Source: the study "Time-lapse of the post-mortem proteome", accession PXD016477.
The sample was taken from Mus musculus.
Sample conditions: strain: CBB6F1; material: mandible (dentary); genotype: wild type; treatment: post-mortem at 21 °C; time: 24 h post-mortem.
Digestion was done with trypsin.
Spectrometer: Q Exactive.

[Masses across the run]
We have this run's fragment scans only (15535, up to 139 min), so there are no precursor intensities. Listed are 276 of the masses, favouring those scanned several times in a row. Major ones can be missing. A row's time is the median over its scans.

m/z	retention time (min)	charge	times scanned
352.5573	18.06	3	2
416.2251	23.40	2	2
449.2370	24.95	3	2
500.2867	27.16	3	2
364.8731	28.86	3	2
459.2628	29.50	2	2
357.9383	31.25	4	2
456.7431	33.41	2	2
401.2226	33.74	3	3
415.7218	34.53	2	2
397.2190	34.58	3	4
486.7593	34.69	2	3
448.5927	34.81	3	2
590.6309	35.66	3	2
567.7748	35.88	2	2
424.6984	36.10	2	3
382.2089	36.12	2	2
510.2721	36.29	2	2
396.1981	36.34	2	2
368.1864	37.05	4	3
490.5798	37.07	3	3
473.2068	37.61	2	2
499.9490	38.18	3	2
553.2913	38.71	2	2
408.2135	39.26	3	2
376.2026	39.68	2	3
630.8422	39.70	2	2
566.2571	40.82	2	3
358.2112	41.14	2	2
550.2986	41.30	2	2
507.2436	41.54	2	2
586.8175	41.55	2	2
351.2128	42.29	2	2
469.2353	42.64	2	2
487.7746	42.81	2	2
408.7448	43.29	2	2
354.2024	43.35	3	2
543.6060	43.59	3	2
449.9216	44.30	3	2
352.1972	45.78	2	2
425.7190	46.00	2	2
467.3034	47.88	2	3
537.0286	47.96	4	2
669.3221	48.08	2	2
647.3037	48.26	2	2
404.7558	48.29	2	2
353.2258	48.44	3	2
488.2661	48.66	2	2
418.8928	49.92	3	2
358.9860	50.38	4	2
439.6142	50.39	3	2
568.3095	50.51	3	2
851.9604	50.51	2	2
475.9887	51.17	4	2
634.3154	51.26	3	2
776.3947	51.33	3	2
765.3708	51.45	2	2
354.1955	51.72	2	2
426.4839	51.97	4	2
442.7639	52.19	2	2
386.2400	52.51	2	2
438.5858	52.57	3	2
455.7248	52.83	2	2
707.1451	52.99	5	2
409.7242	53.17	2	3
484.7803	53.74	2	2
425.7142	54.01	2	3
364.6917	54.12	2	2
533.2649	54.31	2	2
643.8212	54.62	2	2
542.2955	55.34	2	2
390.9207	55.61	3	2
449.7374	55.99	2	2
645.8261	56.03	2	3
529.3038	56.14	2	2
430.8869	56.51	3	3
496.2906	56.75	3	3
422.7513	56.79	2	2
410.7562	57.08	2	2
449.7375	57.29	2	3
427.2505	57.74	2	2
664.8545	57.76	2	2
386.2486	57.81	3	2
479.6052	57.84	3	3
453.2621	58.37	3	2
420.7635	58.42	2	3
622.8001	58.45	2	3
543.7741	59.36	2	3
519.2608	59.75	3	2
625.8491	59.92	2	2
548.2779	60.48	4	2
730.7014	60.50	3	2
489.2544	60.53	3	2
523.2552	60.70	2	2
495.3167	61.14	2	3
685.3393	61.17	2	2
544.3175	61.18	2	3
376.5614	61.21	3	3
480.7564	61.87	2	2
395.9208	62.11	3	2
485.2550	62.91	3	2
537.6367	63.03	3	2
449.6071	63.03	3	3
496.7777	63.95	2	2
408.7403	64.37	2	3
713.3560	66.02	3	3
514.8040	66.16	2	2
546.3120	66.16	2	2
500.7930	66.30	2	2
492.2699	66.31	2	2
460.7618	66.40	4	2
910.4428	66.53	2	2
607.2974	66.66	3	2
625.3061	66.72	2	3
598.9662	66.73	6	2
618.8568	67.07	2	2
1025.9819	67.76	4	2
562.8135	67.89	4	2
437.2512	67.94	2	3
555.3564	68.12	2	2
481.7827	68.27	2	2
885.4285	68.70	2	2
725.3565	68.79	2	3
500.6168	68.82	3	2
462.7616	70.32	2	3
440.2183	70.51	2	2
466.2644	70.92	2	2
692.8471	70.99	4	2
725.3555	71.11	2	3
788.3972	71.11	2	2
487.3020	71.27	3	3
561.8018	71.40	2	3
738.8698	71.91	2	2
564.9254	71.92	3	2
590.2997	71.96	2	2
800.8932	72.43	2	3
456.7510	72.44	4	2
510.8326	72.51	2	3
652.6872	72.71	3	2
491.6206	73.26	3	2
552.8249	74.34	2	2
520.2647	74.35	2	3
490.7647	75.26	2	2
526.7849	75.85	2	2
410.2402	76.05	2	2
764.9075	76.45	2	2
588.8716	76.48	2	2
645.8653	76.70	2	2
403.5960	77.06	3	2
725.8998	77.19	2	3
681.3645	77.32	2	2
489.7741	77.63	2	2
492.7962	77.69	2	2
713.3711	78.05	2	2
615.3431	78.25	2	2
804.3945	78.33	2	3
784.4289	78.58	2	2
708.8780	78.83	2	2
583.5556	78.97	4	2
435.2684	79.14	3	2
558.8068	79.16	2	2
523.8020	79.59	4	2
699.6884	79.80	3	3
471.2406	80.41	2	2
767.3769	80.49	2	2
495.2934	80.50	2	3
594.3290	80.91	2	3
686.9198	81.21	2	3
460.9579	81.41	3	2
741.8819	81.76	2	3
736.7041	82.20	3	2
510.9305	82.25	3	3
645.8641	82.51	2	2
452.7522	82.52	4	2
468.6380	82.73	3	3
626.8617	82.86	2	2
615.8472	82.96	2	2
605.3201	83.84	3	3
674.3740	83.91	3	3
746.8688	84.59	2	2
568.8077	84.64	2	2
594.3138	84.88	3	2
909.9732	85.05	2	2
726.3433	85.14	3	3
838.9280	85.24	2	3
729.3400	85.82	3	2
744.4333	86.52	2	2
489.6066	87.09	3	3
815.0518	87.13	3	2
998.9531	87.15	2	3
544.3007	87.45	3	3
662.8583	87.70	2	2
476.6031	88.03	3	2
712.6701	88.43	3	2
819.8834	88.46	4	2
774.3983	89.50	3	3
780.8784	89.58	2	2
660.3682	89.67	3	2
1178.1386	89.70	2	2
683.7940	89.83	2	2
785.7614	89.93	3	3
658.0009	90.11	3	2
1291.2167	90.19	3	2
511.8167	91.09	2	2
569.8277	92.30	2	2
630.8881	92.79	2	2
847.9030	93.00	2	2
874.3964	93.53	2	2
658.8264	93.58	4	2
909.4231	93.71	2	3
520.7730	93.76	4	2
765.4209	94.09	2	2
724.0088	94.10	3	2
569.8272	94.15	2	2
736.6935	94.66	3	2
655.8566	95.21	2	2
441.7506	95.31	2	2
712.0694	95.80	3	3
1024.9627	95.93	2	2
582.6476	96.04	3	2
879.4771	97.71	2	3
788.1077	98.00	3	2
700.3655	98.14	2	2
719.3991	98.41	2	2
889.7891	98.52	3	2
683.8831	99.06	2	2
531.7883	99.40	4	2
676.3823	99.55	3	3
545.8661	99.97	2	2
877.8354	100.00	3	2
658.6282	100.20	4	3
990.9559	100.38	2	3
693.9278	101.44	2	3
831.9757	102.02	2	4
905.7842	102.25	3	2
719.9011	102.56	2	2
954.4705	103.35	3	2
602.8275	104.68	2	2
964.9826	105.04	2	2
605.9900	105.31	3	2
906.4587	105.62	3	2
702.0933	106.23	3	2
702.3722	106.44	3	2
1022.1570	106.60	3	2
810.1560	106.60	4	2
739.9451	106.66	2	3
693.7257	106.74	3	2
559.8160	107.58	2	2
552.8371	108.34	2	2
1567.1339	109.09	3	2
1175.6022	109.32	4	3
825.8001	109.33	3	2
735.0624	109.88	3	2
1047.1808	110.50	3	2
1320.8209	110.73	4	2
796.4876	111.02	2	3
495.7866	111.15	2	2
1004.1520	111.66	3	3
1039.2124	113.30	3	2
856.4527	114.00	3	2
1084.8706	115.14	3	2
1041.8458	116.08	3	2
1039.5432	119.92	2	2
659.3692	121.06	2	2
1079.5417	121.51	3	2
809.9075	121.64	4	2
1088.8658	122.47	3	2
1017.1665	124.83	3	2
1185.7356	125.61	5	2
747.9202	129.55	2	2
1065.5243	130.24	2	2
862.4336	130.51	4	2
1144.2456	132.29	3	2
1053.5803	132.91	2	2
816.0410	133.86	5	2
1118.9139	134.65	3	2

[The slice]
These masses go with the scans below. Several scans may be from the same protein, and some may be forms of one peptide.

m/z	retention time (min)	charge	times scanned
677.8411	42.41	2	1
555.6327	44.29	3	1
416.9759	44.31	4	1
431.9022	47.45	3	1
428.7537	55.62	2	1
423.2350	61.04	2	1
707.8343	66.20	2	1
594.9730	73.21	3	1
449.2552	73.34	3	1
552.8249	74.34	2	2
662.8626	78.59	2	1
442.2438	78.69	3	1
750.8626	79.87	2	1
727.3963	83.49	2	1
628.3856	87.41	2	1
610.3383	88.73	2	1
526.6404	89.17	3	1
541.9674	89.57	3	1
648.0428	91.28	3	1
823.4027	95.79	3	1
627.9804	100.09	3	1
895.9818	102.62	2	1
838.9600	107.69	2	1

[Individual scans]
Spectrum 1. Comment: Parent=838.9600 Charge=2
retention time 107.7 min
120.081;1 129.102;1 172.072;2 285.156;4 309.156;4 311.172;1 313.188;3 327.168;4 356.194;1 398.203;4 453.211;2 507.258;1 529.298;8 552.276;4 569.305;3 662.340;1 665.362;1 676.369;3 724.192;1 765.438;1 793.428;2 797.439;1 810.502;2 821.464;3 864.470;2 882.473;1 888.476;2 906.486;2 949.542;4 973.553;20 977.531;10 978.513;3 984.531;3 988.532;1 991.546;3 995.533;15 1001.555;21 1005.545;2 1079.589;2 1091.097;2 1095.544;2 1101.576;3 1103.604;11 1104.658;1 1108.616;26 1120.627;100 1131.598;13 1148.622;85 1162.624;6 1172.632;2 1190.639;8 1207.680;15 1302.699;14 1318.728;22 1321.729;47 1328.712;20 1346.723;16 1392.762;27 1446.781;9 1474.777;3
Fragment assignments: a10 = 1120.627, b10 = 1148.622, y11 = 1321.729, y12 = 1392.762, y9 = 1108.616, a12 = 1318.728, b9 = 1001.555, b12-18 = 1328.712, a9 = 973.553, b12 = 1346.723, y8 = 995.533, y10 = 1207.680, b10-17 = 1131.598, a13 = 1446.781, y5 = 529.298, b6-17 = 552.276, int(PTQA) = 398.203, b3 = 285.156, int(PTQ-18) = 309.156, int(PTQ) = 327.168, b9-17 = 984.531, y8-17 = 978.513, b13 = 1474.777, y3-18 = 313.188, b8-17 = 821.464, y6 = 676.369, b6 = 569.305, b2 = 172.072, b5-17 = 453.211, immonium F = 120.081, b4 = 356.194, b7-17 = 665.362
Sequence: GNLANVIRYFPTQAL
ID confidence: 0.99
Protein: ADP/ATP translocase 1 (Slc25a4, P48962) (or a close relative)

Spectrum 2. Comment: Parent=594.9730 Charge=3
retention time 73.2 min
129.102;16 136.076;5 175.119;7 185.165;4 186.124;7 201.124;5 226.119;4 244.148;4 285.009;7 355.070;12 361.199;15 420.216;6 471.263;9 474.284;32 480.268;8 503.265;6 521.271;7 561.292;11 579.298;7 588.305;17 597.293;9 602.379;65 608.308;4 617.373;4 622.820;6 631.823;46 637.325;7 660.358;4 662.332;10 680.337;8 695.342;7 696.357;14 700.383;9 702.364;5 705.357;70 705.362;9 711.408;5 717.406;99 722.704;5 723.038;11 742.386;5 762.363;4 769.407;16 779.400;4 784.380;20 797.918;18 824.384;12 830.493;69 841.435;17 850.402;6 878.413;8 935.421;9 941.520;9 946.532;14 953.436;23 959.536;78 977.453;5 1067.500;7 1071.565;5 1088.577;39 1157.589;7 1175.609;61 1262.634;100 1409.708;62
Fragment assignments: y10 = 1262.634, y5 = 717.406, y7 = 959.536, y11^2 = 705.357, y6 = 830.493, y4 = 602.379, y11 = 1409.708, y9 = 1175.609, y10^2 = 631.823, y8 = 1088.577, y3 = 474.284, b9 = 953.436, y13^2 = 797.918, y14^2 = 841.435, y9^2 = 588.305, y12^2 = 769.407, y2 = 361.199, y11-18^2 = 696.357, b8 = 824.384, y14^3 = 561.292, y7-18^2 = 471.263, b9-18 = 935.421, y5-17 = 700.383, y7-18 = 941.520, y7^2 = 480.268, b7 = 695.342, int(GK) = 186.124, y1 = 175.119, y9-18^2 = 579.298, y9-18 = 1157.589, b5 = 521.271, y10-18^2 = 622.820, b5-18 = 503.265, b6 = 608.308
Sequence: TSGKFSSEELDKLWR
ID confidence: 0.99
Protein: Alpha-2-macroglobulin receptor-associated protein (Lrpap1, P55302)

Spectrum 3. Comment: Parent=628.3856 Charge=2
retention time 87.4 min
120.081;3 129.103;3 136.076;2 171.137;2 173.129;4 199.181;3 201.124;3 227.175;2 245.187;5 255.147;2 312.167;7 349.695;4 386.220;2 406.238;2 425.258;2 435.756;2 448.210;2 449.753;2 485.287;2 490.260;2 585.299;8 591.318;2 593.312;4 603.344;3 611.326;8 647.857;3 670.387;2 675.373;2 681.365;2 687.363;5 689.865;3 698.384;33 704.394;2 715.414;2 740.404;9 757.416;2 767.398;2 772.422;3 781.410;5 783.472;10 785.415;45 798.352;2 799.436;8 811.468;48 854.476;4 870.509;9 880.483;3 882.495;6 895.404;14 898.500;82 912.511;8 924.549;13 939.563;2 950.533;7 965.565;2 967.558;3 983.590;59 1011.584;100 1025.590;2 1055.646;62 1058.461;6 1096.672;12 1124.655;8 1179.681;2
Fragment assignments: b9 = 1011.584, b8 = 898.500, y9 = 1055.646, a9 = 983.590, b7 = 785.415, int(PTRTEI) = 698.384, a8 = 870.509, int(PTRTE) = 585.299, y2 = 245.187, a2 = 173.129, b2 = 201.124, b8-18 = 880.483, b7-18 = 767.398, b8^2 = 449.753, y2-18 = 227.175, a7 = 757.416
Sequence: VTPTRTEIIIL
ID confidence: 0.98
Protein: Small ribosomal subunit protein uS3 (Rps3, P62908)

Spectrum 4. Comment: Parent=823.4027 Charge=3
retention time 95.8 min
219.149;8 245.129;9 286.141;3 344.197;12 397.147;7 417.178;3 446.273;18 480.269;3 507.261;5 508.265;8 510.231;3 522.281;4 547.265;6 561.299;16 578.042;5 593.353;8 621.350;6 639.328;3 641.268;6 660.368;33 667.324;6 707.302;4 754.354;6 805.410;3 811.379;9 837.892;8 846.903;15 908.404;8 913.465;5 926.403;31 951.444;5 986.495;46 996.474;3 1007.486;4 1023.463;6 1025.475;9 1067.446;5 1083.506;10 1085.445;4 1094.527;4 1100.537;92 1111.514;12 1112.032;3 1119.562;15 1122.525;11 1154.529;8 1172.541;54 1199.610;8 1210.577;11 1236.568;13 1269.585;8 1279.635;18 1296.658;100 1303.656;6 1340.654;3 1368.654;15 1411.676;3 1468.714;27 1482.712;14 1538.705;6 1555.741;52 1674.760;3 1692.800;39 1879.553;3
Fragment assignments: y11 = 1296.658, y9 = 1100.537, b11 = 1172.541, y14 = 1555.741, y8 = 986.495, y15 = 1692.800, y6 = 660.368, y13 = 1468.714, y4 = 446.273, y11-17 = 1279.635, y5 = 561.299, y15^2 = 846.903, b13 = 1368.654, b14 = 1482.712, y9-17 = 1083.506, b11-18 = 1154.529, b12 = 1269.585, a2 = 219.149, y10 = 1199.610, y15-18^2 = 837.892, int(HSGD) = 397.147, y14-17 = 1538.705, b8 = 913.465, int(DGL) = 286.141, int(DGLM) = 417.178, y12 = 1411.676
Sequence: FVDGLMIHSGDPVNYYVDTAVR
ID confidence: 0.99
Protein: Small ribosomal subunit protein uS3 (Rps3, P62908)

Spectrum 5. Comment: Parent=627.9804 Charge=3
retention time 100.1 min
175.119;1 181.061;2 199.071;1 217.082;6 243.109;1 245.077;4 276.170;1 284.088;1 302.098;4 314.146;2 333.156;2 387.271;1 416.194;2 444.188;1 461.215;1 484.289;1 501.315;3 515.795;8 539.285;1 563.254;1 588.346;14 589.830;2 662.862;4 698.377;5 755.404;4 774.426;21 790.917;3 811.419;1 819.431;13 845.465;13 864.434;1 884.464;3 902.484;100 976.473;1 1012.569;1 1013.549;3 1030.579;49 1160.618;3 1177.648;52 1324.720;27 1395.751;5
Fragment assignments: y8 = 902.484, y10 = 1177.648, y9 = 1030.579, y11 = 1324.720, y6 = 774.426, y5 = 588.346, y7 = 845.465, y15^2 = 819.431, y9^2 = 515.795, a2 = 217.082, y12 = 1395.751, y12^2 = 698.377, y13^2 = 755.404, y11^2 = 662.862, b2 = 245.077, b3 = 302.098, y9-17 = 1013.549, y10-17 = 1160.618, y4 = 501.315, y14^2 = 790.917, int(GANA) = 314.146, int(NAF) = 333.156, int(FK) = 276.170, y9-18 = 1012.569, y4-17 = 484.289, int(GAN) = 243.109, y1 = 175.119, b3-18 = 284.088, y3 = 387.271
Sequence: DEGANAFFKGAWSNVLR
ID confidence: 0.99
Protein: ADP/ATP translocase 1 (Slc25a4, P48962)

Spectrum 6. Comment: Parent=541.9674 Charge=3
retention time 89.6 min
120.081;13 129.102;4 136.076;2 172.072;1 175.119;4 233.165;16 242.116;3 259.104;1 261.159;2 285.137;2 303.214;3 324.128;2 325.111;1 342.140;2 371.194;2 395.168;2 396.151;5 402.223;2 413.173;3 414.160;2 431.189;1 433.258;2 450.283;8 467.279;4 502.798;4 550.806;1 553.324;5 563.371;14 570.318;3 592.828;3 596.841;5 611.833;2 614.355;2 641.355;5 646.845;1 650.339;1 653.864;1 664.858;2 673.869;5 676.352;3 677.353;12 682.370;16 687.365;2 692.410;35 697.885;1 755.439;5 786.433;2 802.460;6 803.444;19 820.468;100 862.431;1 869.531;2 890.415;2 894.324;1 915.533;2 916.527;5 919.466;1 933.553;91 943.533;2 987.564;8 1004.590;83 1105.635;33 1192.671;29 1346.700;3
Fragment assignments: y6 = 820.468, y7 = 933.553, y8 = 1004.590, y5 = 692.410, y9 = 1105.635, y10 = 1192.671, y6-17 = 803.444, a2 = 233.165, y12^2 = 682.370, y4 = 563.371, immonium F = 120.081, y3 = 450.283, y8-17 = 987.564, y6-18 = 802.460, y10^2 = 596.841, y7-17 = 916.527, y9^2 = 553.324, y1 = 175.119, y8^2 = 502.798, y7^2 = 467.279, y12-17 = 1346.700, y2 = 303.214, y6-17^2 = 402.223, y7-18 = 915.533, b2 = 261.159, y3-17 = 433.258, int(IQE) = 371.194, int(GNS) = 259.104, int(GN) = 172.072, y11^2 = 653.864
Sequence: FIGNSTAIQELFKR
ID confidence: 0.99
Protein: Tubulin beta-4B chain (Tubb4b, P68372) (or a close relative)

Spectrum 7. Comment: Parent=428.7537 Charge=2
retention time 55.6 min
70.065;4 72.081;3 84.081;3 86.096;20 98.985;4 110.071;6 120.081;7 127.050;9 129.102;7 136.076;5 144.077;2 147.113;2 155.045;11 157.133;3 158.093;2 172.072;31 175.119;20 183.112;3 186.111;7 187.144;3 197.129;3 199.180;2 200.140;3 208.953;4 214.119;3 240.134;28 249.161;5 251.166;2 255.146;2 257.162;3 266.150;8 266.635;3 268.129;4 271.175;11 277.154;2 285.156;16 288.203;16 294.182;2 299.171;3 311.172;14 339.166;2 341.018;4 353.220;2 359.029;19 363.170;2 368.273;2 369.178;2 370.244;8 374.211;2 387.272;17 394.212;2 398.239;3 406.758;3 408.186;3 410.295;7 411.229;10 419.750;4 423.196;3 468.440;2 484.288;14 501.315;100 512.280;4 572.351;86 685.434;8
Relative to scan 1, this peptide measures about 820.41 Da lighter. Recurring here: scan 1's b2 and b3. Moved by the same mass: scan 1's y8 to 175.119 (y1 here), y9 to 288.203 (y2 here), y10 to 387.272 (y3 here), y11 to 501.315 (y4 here), y12 to 572.351 (y5 here).
Fragment assignments: y4 = 501.315, y5 = 572.351, b2 = 172.072, immonium L/I = 86.096, y1 = 175.119, y3 = 387.272, y2 = 288.203, b3 = 285.156, y4-17 = 484.288, b2-17 = 155.045, y2-17 = 271.175, y3-17 = 370.244, y6 = 685.434, parent-18^2 = 419.750, b3-17 = 268.129, int(NLA) = 299.171, immonium V = 72.081, int(LANV) = 398.239, int(NV) = 214.119, a3 = 257.162, b4-17 = 339.166, y1-17 = 158.093, a2 = 144.077
Sequence: GNLANVIR
ID confidence: 0.99
Protein: ADP/ATP translocase 1 (Slc25a4, P48962) (or a close relative)

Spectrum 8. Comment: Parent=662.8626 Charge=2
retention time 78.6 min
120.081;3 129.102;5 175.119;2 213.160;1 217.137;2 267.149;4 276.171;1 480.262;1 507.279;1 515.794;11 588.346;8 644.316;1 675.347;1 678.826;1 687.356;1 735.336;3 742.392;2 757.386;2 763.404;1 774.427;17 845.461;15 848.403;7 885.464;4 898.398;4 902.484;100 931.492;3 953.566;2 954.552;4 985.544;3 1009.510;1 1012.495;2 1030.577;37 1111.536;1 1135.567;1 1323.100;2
Relative to scan 5, the neutral mass is about 557.21 Da lighter. Recurring here: that scan's y1, y5, y6, y7, y8, y9 and y9^2.
Fragment assignments: y8 = 902.484, y9 = 1030.577, y6 = 774.427, y7 = 845.461, y9^2 = 515.794, y5 = 588.346, a2 = 267.149, y8-17 = 885.464, immonium F = 120.081, y1 = 175.119, b4 = 480.262, y9-17^2 = 507.279, int(FK) = 276.171, int(VL) = 213.160
Sequence: FFKGAWSNVLR
ID confidence: 0.99
Protein: ADP/ATP translocase 1 (Slc25a4, P48962) (or a close relative)

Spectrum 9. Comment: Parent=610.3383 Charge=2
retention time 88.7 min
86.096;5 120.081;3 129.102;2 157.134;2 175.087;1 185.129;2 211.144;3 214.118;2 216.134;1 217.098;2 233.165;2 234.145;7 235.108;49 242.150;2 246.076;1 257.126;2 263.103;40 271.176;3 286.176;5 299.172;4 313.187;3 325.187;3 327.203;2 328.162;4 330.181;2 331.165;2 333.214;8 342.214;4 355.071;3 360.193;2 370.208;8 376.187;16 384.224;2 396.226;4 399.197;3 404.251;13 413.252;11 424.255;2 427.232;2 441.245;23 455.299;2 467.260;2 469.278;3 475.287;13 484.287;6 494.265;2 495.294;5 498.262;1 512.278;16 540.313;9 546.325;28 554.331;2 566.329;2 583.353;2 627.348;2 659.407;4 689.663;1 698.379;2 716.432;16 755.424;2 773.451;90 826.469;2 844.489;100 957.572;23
Fragment assignments: y10 = 844.489, y9 = 773.451, a2 = 235.108, b2 = 263.103, y6 = 546.325, y11 = 957.572, y8 = 716.432, b3 = 376.187, y5 = 475.287, y4 = 404.251, y3 = 333.214, y2 = 234.145, immonium L/I = 86.096, int(LAGG) = 299.172, y7 = 659.407, immonium F = 120.081, int(GIAA) = 313.187, int(IAAA) = 327.203, y1-18 = 129.102, int(AAA) = 214.118, int(LA-28) = 157.134, int(LA) = 185.129, int(LAG) = 242.150, y2-18 = 216.134
Sequence: DFLAGGIAAAVSK
ID confidence: 0.99
Protein: ADP/ATP translocase 1 (Slc25a4, P48962)

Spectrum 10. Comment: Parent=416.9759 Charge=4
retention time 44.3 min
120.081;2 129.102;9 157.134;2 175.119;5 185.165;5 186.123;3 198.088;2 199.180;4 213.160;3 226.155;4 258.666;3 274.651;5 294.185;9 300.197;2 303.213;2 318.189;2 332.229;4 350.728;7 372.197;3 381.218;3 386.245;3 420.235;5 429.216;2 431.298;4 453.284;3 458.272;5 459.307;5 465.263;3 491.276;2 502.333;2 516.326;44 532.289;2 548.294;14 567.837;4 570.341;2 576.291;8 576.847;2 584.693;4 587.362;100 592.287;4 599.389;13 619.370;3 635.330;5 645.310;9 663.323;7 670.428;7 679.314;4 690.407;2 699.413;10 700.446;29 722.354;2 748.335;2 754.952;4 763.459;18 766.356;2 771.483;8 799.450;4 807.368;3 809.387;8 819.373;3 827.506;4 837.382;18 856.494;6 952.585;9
Fragment assignments: y6 = 587.362, y5 = 516.326, y7 = 700.446, a6 = 548.294, b7-18 = 645.310, y6^2 = 294.185, y8 = 771.483, b6 = 576.291, y7^2 = 350.728, b7 = 663.323, a7 = 635.330, y1 = 175.119, y4 = 459.307, y10^2 = 458.272, y8^2 = 386.245, b9 = 807.368, y5^2 = 258.666, b4 = 372.197, y2 = 303.213, y6-17 = 570.341, b5 = 429.216, immonium F = 120.081, b3-18 = 198.088
Sequence: GASRGFSSGSAIAGGVKR
ID confidence: 0.99
Protein: Keratin, type II cytoskeletal 4 (Krt4, P07744) (or a close relative), a common contaminant

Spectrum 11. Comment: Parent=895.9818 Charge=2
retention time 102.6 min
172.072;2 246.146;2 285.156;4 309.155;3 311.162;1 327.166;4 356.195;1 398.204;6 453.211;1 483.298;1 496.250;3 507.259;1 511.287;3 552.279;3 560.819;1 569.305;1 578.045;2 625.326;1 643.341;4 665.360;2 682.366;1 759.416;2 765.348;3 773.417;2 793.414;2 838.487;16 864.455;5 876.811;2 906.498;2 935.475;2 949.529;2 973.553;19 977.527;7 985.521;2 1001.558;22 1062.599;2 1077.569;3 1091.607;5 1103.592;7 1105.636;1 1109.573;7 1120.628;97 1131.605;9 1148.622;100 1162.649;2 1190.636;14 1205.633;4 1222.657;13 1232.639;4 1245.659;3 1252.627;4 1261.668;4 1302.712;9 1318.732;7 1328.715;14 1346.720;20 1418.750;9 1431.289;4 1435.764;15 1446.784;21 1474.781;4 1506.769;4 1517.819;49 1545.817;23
Against scan 1, this peptide measures about 114.04 Da heavier. Shared peaks include that scan's b2, b3, b4, b6, b9, b10, b12 and b13. Shifted by that mass: that scan's y5 to 643.341 (y6 here), y8 to 1109.573 (y9 here), y9 to 1222.657 (y10 here), y11 to 1435.764 (y12 here).
Fragment assignments: b10 = 1148.622, a10 = 1120.628, a14 = 1517.819, b14 = 1545.817, b9 = 1001.558, a13 = 1446.784, b12 = 1346.720, a9 = 973.553, b8 = 838.487, y12 = 1435.764, b12-18 = 1328.715, y10 = 1222.657, y12-17 = 1418.750, b10-17 = 1131.605, y9 = 1109.573, a12 = 1318.732, int(PTQA) = 398.204, y10-17 = 1205.633, int(PTQ) = 327.166, y6 = 643.341, b13 = 1474.781, b3 = 285.156, b6-17 = 552.279, int(PTQ-18) = 309.155, int(PTQAL) = 511.287, b14^2 = 773.417, b7-17 = 665.360, b2 = 172.072, y2 = 246.146, b5-17 = 453.211, y6-18 = 625.326, b6 = 569.305, b4 = 356.195
Sequence: GNLANVIRYFPTQALN
ID confidence: 0.99
Protein: ADP/ATP translocase 1 (Slc25a4, P48962) (or a close relative)

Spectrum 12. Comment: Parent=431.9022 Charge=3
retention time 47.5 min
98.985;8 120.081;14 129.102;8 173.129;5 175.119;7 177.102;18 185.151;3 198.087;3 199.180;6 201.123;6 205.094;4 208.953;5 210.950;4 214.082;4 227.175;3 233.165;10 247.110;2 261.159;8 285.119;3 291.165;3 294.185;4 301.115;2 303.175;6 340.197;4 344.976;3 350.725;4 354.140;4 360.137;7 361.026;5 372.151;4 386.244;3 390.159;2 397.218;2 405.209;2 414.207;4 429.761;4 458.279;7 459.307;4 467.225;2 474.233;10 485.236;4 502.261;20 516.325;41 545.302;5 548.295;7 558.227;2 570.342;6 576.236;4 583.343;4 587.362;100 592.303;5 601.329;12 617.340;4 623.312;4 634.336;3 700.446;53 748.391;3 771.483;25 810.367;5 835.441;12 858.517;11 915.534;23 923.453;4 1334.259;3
Relative to scan 10, the neutral mass is about 371.19 Da lighter. Recurring here: scan 10's y4, y5, y6, y6^2, y7, y7^2, y8 and y8^2. Shifted by that mass: scan 10's b6 to 205.094 (b2 here).
Fragment assignments: y6 = 587.362, y7 = 700.446, y5 = 516.325, y8 = 771.483, y10 = 915.534, a2 = 177.102, immonium F = 120.081, y9 = 858.517, y1 = 175.119, y6-17 = 570.342, y12^2 = 545.302, b2 = 205.094, b7-18 = 576.236, y4 = 459.307, y6^2 = 294.185, y9^2 = 429.761, y7^2 = 350.725, y8^2 = 386.244
Sequence: GFSSGSAIAGGVKR
ID confidence: 0.99
Protein: Keratin, type II cytoskeletal 4 (Krt4, P07744) (or a close relative), a common contaminant

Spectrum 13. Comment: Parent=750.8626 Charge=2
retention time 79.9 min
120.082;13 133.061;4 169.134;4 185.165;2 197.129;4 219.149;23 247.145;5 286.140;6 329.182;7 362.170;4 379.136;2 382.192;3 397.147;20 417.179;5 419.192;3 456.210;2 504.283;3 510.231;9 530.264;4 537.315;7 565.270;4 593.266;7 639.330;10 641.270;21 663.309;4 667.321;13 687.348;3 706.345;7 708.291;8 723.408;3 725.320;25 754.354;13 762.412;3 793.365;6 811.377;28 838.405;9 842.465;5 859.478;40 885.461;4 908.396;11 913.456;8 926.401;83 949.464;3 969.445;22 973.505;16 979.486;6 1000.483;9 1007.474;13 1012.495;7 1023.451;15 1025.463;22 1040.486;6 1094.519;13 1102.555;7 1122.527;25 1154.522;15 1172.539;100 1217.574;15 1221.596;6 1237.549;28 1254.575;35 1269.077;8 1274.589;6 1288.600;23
Compared with scan 4, this peptide measures about 967.48 Da lighter. Shared peaks include that scan's b8 and b11. Shifted by that mass: that scan's y9 to 133.061 (y1 here), y11 to 329.182 (y3 here), y15 to 725.320 (y7 here).
Fragment assignments: b11 = 1172.539, y12 = 1254.575, y12-17 = 1237.549, y7 = 725.320, y11-17 = 1122.527, a2 = 219.149, y9 = 969.445, int(HSGD) = 397.147, b11-18 = 1154.522, immonium F = 120.082, y8 = 838.405, b9 = 1000.483, y7-17 = 708.291, b8 = 913.456, y3 = 329.182, int(DGL) = 286.140, b2 = 247.145, int(DGLM) = 417.179, int(PV-28) = 169.134, a8 = 885.461, b3 = 362.170, int(PV) = 197.129, y1 = 133.061, int(MIH) = 382.192, b4 = 419.192
Sequence: FVDGLMIHSGDPVN
ID confidence: 0.99
Protein: Small ribosomal subunit protein uS3 (Rps3, P62908)

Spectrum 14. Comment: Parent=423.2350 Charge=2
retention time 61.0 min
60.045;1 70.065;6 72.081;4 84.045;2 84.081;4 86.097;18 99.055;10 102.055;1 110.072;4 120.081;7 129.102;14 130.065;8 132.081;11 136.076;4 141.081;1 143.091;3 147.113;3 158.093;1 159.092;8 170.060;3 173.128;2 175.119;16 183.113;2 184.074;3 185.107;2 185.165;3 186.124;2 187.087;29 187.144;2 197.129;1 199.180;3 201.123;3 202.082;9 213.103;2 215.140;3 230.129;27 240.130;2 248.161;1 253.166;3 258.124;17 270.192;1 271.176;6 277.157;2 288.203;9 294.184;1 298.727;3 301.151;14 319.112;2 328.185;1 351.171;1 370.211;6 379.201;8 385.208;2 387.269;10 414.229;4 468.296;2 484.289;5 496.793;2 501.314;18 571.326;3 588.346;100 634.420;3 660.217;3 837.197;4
Compared with scan 5, the neutral mass is about 1036.46 Da lighter. Shared peaks include that scan's y1, y3, y4 and y5.
Fragment assignments: y5 = 588.346, a2 = 230.129, y4 = 501.314, immonium L/I = 86.097, b2 = 258.124, y1 = 175.119, int(SNV) = 301.151, y3 = 387.269, y2 = 288.203, int(SN) = 202.082, immonium W = 159.092, y6-17^2 = 379.201, y2-17 = 271.176, y4-17 = 484.289, immonium V = 72.081, parent-18^2 = 414.229, y1-17 = 158.093, y2-18 = 270.192, immonium S = 60.045
Sequence: AWSNVLR
ID confidence: 0.99
Protein: ADP/ATP translocase 1 (Slc25a4, P48962) (or a close relative)

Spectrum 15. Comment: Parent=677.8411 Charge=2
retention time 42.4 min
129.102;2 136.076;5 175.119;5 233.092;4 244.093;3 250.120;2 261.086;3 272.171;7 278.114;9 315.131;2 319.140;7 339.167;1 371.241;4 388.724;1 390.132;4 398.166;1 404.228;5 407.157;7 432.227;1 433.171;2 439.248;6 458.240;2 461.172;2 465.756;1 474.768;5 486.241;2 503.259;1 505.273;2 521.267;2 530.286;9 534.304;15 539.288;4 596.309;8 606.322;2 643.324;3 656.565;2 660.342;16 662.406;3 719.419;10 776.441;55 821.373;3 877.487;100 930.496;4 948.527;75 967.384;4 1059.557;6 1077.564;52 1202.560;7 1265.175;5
Fragment assignments: y8 = 877.487, y9 = 948.527, y7 = 776.441, y10 = 1077.564, y4 = 534.304, y6 = 719.419, b2 = 278.114, y10-18^2 = 530.286, y11^2 = 596.309, b3 = 407.157, y2 = 272.171, y10-18 = 1059.557, y8^2 = 439.248, immonium Y = 136.076, y1 = 175.119, y9^2 = 474.768, b3-17 = 390.132, y10^2 = 539.288, y3 = 371.241, b2-17 = 261.086, b8 = 821.373, int(NE) = 244.093, int(NEA) = 315.131, b4-17 = 461.172, a2 = 250.120, y7^2 = 388.724
Sequence: YNEATGGKYVPR
ID confidence: 0.99
Protein: Tubulin beta-4B chain (Tubb4b, P68372) (or a close relative)

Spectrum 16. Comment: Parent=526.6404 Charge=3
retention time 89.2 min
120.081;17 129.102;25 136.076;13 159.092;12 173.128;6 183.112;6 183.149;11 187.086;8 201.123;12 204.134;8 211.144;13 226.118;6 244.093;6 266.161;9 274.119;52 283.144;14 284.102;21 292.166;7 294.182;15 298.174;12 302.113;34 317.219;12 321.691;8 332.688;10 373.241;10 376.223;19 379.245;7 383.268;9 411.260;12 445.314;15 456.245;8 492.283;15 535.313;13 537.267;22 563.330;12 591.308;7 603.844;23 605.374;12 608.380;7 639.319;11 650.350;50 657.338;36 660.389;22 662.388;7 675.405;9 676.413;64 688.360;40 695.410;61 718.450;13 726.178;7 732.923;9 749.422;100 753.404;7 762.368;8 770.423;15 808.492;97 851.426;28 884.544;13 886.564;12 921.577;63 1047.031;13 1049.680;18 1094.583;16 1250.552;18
Fragment assignments: y7 = 808.492, y8 = 921.577, y6 = 695.410, b5 = 657.338, y1-18 = 129.102, y9 = 1049.680, int(LSYK) = 492.283, b6 = 770.423, y4 = 445.314, immonium Y = 136.076, a2 = 201.123, immonium W = 159.092, y3 = 317.219, b5-18 = 639.319, y11^2 = 675.405, y12^2 = 732.923, y2 = 204.134, b6-17 = 753.404, y5 = 608.380
Sequence: IDWNKILSYKIGK
ID confidence: 0.99
Protein: F-actin-capping protein subunit alpha-2 (Capza2, P47754) (or a close relative)

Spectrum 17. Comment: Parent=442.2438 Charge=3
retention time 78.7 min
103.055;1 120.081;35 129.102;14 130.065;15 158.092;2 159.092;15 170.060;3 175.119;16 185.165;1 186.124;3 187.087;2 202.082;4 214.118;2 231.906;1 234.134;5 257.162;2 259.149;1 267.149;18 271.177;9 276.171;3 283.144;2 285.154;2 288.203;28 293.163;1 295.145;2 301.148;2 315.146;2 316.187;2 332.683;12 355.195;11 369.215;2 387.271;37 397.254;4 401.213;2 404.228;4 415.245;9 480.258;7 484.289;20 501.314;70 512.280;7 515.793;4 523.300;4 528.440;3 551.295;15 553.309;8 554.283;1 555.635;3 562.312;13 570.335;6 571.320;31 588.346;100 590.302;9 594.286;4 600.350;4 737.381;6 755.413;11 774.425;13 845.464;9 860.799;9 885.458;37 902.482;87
The same neutral mass as scan 8, in a different charge state and at about the same time. Recurring here: scan 8's b4, y1, y5, y6, y7, y8 and y9^2.
Fragment assignments: y5 = 588.346, y8 = 902.482, y4 = 501.314, y8-17 = 885.458, y3 = 387.271, immonium F = 120.081, y5-17 = 571.320, y2 = 288.203, y4-17 = 484.289, a2 = 267.149, y1 = 175.119, b5 = 551.295, immonium W = 159.092, y6 = 774.425, y7 = 845.464, y2-17 = 271.177, b4 = 480.258, y5-18 = 570.335, b6 = 737.381, int(SN) = 202.082, y9^2 = 515.793, a5 = 523.300, int(FKGA) = 404.228, int(FK) = 276.171, int(KG) = 186.124, int(KGA) = 257.162, int(GAW) = 315.146, b2 = 295.145, int(NV) = 214.118, y1-17 = 158.092, int(SNV) = 301.148
Sequence: FFKGAWSNVLR
ID confidence: 0.99
Protein: ADP/ATP translocase 1 (Slc25a4, P48962) (or a close relative)

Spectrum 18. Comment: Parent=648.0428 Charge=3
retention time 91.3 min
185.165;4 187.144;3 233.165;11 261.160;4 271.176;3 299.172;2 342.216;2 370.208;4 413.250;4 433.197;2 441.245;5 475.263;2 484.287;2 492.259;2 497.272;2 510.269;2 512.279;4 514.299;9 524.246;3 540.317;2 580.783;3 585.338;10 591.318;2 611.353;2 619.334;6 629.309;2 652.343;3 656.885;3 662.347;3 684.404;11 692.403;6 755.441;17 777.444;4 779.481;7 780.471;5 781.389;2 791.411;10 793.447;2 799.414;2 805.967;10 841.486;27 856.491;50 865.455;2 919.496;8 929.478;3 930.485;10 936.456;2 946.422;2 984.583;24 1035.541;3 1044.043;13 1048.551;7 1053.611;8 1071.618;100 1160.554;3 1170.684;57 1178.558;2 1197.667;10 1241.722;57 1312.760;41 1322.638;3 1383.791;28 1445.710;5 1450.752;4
Fragment assignments: y10 = 1071.618, y12 = 1241.722, y11 = 1170.684, y8 = 856.491, y13 = 1312.760, y14 = 1383.791, y18^2 = 841.486, y9 = 984.583, y7 = 755.441, y6 = 684.404, a2 = 233.165, y17^2 = 805.967, y5 = 585.338, y4 = 514.299, y10-18 = 1053.611, y14^2 = 692.403, b2 = 261.160, y13^2 = 656.885, y4-17 = 497.272, int(LAGG) = 299.172, y9-17^2 = 484.287
Sequence: FLAGGIAAAVSKTAVAPIER
ID confidence: 0.99
Protein: ADP/ATP translocase 1 (Slc25a4, P48962)

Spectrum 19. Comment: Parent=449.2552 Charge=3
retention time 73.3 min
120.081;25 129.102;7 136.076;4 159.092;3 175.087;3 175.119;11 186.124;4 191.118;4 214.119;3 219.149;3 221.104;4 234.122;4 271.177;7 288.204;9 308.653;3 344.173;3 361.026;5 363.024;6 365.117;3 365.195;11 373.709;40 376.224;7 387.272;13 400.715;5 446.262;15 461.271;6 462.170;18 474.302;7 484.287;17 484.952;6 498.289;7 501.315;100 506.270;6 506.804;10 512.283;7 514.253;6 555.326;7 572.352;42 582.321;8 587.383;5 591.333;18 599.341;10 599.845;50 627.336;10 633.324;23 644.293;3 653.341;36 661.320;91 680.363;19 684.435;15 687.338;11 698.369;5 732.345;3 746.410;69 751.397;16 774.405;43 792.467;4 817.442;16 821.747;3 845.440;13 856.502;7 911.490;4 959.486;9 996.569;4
Compared with scan 7, this peptide measures about 489.25 Da heavier. Recurring here: scan 7's y1, y2, y3, y4 and y5. Moved by the same mass: that scan's b2 to 661.320 (b5 here), b3 to 774.405 (b6 here).
Fragment assignments: y4 = 501.315, b5 = 661.320, a6 = 746.410, y10^2 = 599.845, b6 = 774.405, y5 = 572.352, immonium F = 120.081, a5 = 633.324, y10-17^2 = 591.333, y4-17 = 484.287, a7 = 817.442, y3 = 387.272, b7 = 845.440, y1 = 175.119, y9^2 = 506.804, y2 = 288.204, b8 = 959.486, y2-17 = 271.177, y9-17^2 = 498.289, y8 = 856.502, y5-17 = 555.326, int(WRGN) = 514.253, int(NV-28) = 186.124, b5-17 = 644.293, immonium W = 159.092, int(NV) = 214.119
Sequence: FWRGNLANVIR
ID confidence: 0.99
Protein: ADP/ATP translocase 1 (Slc25a4, P48962) (or a close relative)

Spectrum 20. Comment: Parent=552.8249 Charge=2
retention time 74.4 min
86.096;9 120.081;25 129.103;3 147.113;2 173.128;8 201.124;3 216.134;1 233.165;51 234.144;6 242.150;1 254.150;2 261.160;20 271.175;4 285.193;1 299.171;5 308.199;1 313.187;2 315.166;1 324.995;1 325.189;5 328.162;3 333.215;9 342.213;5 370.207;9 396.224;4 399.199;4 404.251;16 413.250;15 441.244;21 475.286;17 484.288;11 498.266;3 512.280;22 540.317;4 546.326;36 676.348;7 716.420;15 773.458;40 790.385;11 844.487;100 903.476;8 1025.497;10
Against scan 9, this peptide measures about 115.03 Da lighter. The peaks in common include that scan's y2, y3, y4, y5, y6, y8, y9 and y10. Shifted by that mass: scan 9's b3 to 261.160 (b2 here).
Fragment assignments: y10 = 844.487, a2 = 233.165, y9 = 773.458, y6 = 546.326, immonium F = 120.081, b2 = 261.160, y5 = 475.286, y4 = 404.251, y8 = 716.420, y3 = 333.215, immonium L/I = 86.096, y2 = 234.144, int(LAGG) = 299.171, y1-18 = 129.103, int(GIAA) = 313.187, y1 = 147.113, int(LAG) = 242.150, y2-18 = 216.134
Sequence: FLAGGIAAAVSK
ID confidence: 0.99
Protein: ADP/ATP translocase 1 (Slc25a4, P48962)

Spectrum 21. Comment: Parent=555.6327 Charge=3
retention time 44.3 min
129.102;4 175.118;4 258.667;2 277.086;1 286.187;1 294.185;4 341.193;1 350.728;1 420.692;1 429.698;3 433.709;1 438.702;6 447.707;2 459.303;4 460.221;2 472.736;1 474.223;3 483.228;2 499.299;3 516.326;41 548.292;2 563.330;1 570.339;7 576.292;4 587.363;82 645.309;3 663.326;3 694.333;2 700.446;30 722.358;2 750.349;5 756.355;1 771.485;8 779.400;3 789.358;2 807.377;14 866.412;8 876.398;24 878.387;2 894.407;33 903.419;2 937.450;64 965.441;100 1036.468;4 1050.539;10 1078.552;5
Same neutral mass as scan 10, in a different charge state and at about the same time. Shared peaks include that scan's y4, y5, y5^2, y6, y6^2, y7, y7^2 and y8.
Fragment assignments: b11 = 965.441, y6 = 587.363, a11 = 937.450, y5 = 516.326, b10 = 894.407, y7 = 700.446, b10-18 = 876.398, b9 = 807.377, a10 = 866.412, y8 = 771.485, y6-17 = 570.339, b10-18^2 = 438.702, b8 = 750.349, b6 = 576.292, y4 = 459.303, y6^2 = 294.185, y1 = 175.118, b11-18^2 = 474.223, b7 = 663.326, y5-17 = 499.299, b7-18 = 645.309, a8 = 722.358, b9-18 = 789.358, y5^2 = 258.667, b11^2 = 483.228, a6 = 548.292, b10^2 = 447.707, y7^2 = 350.728, y2-17 = 286.187
Sequence: GASRGFSSGSAIAGGVKR
ID confidence: 0.99
Protein: Keratin, type II cytoskeletal 4 (Krt4, P07744) (or a close relative), a common contaminant

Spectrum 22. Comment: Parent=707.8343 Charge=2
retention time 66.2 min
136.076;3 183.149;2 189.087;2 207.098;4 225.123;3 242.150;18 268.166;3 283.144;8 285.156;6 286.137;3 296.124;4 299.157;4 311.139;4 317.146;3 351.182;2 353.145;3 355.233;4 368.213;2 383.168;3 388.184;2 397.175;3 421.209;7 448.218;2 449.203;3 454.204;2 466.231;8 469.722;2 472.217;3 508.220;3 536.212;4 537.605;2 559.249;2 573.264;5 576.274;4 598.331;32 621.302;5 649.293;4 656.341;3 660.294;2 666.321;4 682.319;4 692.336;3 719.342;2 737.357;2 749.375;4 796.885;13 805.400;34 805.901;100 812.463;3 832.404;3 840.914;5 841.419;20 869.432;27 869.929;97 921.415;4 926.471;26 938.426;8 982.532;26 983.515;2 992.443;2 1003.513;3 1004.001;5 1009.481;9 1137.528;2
Fragment assignments: b11 = 1009.481, b10 = 938.426, a2 = 283.144, y8-18 = 573.264, y2 = 207.098, b10-17 = 921.415, b2 = 311.139, b5-17 = 536.212, b6 = 666.321, b6-17 = 649.293, y4-18 = 317.146, immonium Y = 136.076, b11-17 = 992.443, b13 = 1137.528, y9-18 = 660.294, y2-18 = 189.087, y5-18 = 388.184, b7 = 737.357, b7-18 = 719.342
Sequence: YFAGNLASGGAAGATS
ID confidence: 0.90
Protein: ADP/ATP translocase 1 (Slc25a4, P48962) (or a close relative)

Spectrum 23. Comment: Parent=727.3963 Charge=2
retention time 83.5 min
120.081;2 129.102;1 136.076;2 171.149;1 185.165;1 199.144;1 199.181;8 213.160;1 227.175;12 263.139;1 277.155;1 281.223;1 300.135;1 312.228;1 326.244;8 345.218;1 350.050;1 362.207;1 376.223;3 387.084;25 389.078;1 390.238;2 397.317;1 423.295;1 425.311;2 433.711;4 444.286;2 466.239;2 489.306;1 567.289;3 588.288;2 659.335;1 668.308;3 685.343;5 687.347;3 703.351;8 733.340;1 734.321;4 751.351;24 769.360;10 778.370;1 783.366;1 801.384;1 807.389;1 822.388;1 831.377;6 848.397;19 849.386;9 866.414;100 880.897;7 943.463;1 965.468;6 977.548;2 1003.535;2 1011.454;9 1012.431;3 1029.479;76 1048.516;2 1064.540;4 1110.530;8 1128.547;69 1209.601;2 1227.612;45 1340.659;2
Fragment assignments: none
Sequence: not identified

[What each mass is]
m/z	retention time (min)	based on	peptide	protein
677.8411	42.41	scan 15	YNEATGGKYVPR	Tubb4b (or a close relative)
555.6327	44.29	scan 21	GASRGFSSGSAIAGGVKR	Krt4 (or a close relative), a contaminant
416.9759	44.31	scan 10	GASRGFSSGSAIAGGVKR	Krt4 (or a close relative), a contaminant
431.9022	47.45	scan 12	GFSSGSAIAGGVKR	Krt4 (or a close relative), a contaminant
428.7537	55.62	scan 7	GNLANVIR	Slc25a4 (or a close relative)
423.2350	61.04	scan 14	AWSNVLR	Slc25a4 (or a close relative)
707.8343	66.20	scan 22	YFAGNLASGGAAGATS	Slc25a4 (or a close relative)
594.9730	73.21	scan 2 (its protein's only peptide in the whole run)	TSGKFSSEELDKLWR	Lrpap1 (rests on one peptide)
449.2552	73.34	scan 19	FWRGNLANVIR	Slc25a4 (or a close relative)
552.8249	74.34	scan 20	FLAGGIAAAVSK	Slc25a4
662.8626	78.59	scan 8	FFKGAWSNVLR	Slc25a4 (or a close relative)
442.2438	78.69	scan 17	FFKGAWSNVLR	Slc25a4 (or a close relative)
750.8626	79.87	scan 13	FVDGLMIHSGDPVN	Rps3
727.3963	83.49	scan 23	not assigned	-
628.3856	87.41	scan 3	VTPTRTEIIIL	Rps3
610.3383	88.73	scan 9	DFLAGGIAAAVSK	Slc25a4
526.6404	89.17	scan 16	IDWNKILSYKIGK	Capza2 (or a close relative)
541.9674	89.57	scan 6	FIGNSTAIQELFKR	Tubb4b (or a close relative)
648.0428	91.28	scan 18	FLAGGIAAAVSKTAVAPIER	Slc25a4
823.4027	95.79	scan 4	FVDGLMIHSGDPVNYYVDTAVR	Rps3
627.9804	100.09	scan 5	DEGANAFFKGAWSNVLR	Slc25a4
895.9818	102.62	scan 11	GNLANVIRYFPTQALN	Slc25a4 (or a close relative)
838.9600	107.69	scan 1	GNLANVIRYFPTQAL	Slc25a4 (or a close relative)

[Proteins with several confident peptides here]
- Scans 1, 5, 7, 8, 9, 11, 14, 17, 18, 19, 20 and 22: 11 peptides of ADP/ATP translocase 1 (Slc25a4, P48962). These scans cover residues 11-31, 70-88, 112-127 and 264-280 of its 298 residues. 7 of the peptides could also come from a close relative.
- Scans 3, 4 and 13: 3 peptides of Small ribosomal subunit protein uS3 (Rps3, P62908). These scans cover residues 41-51 and 152-173 of its 243 residues.
- Scans 6 and 15: 2 peptides of Tubulin beta-4B chain (Tubb4b, P68372). These scans cover residues 51-62 and 367-380 of its 445 residues. Each could also come from a close relative.
- Scans 10, 12 and 21: 2 peptides of Keratin, type II cytoskeletal 4 (Krt4, P07744), a common contaminant. These scans cover residues 10-27 of its 525 residues.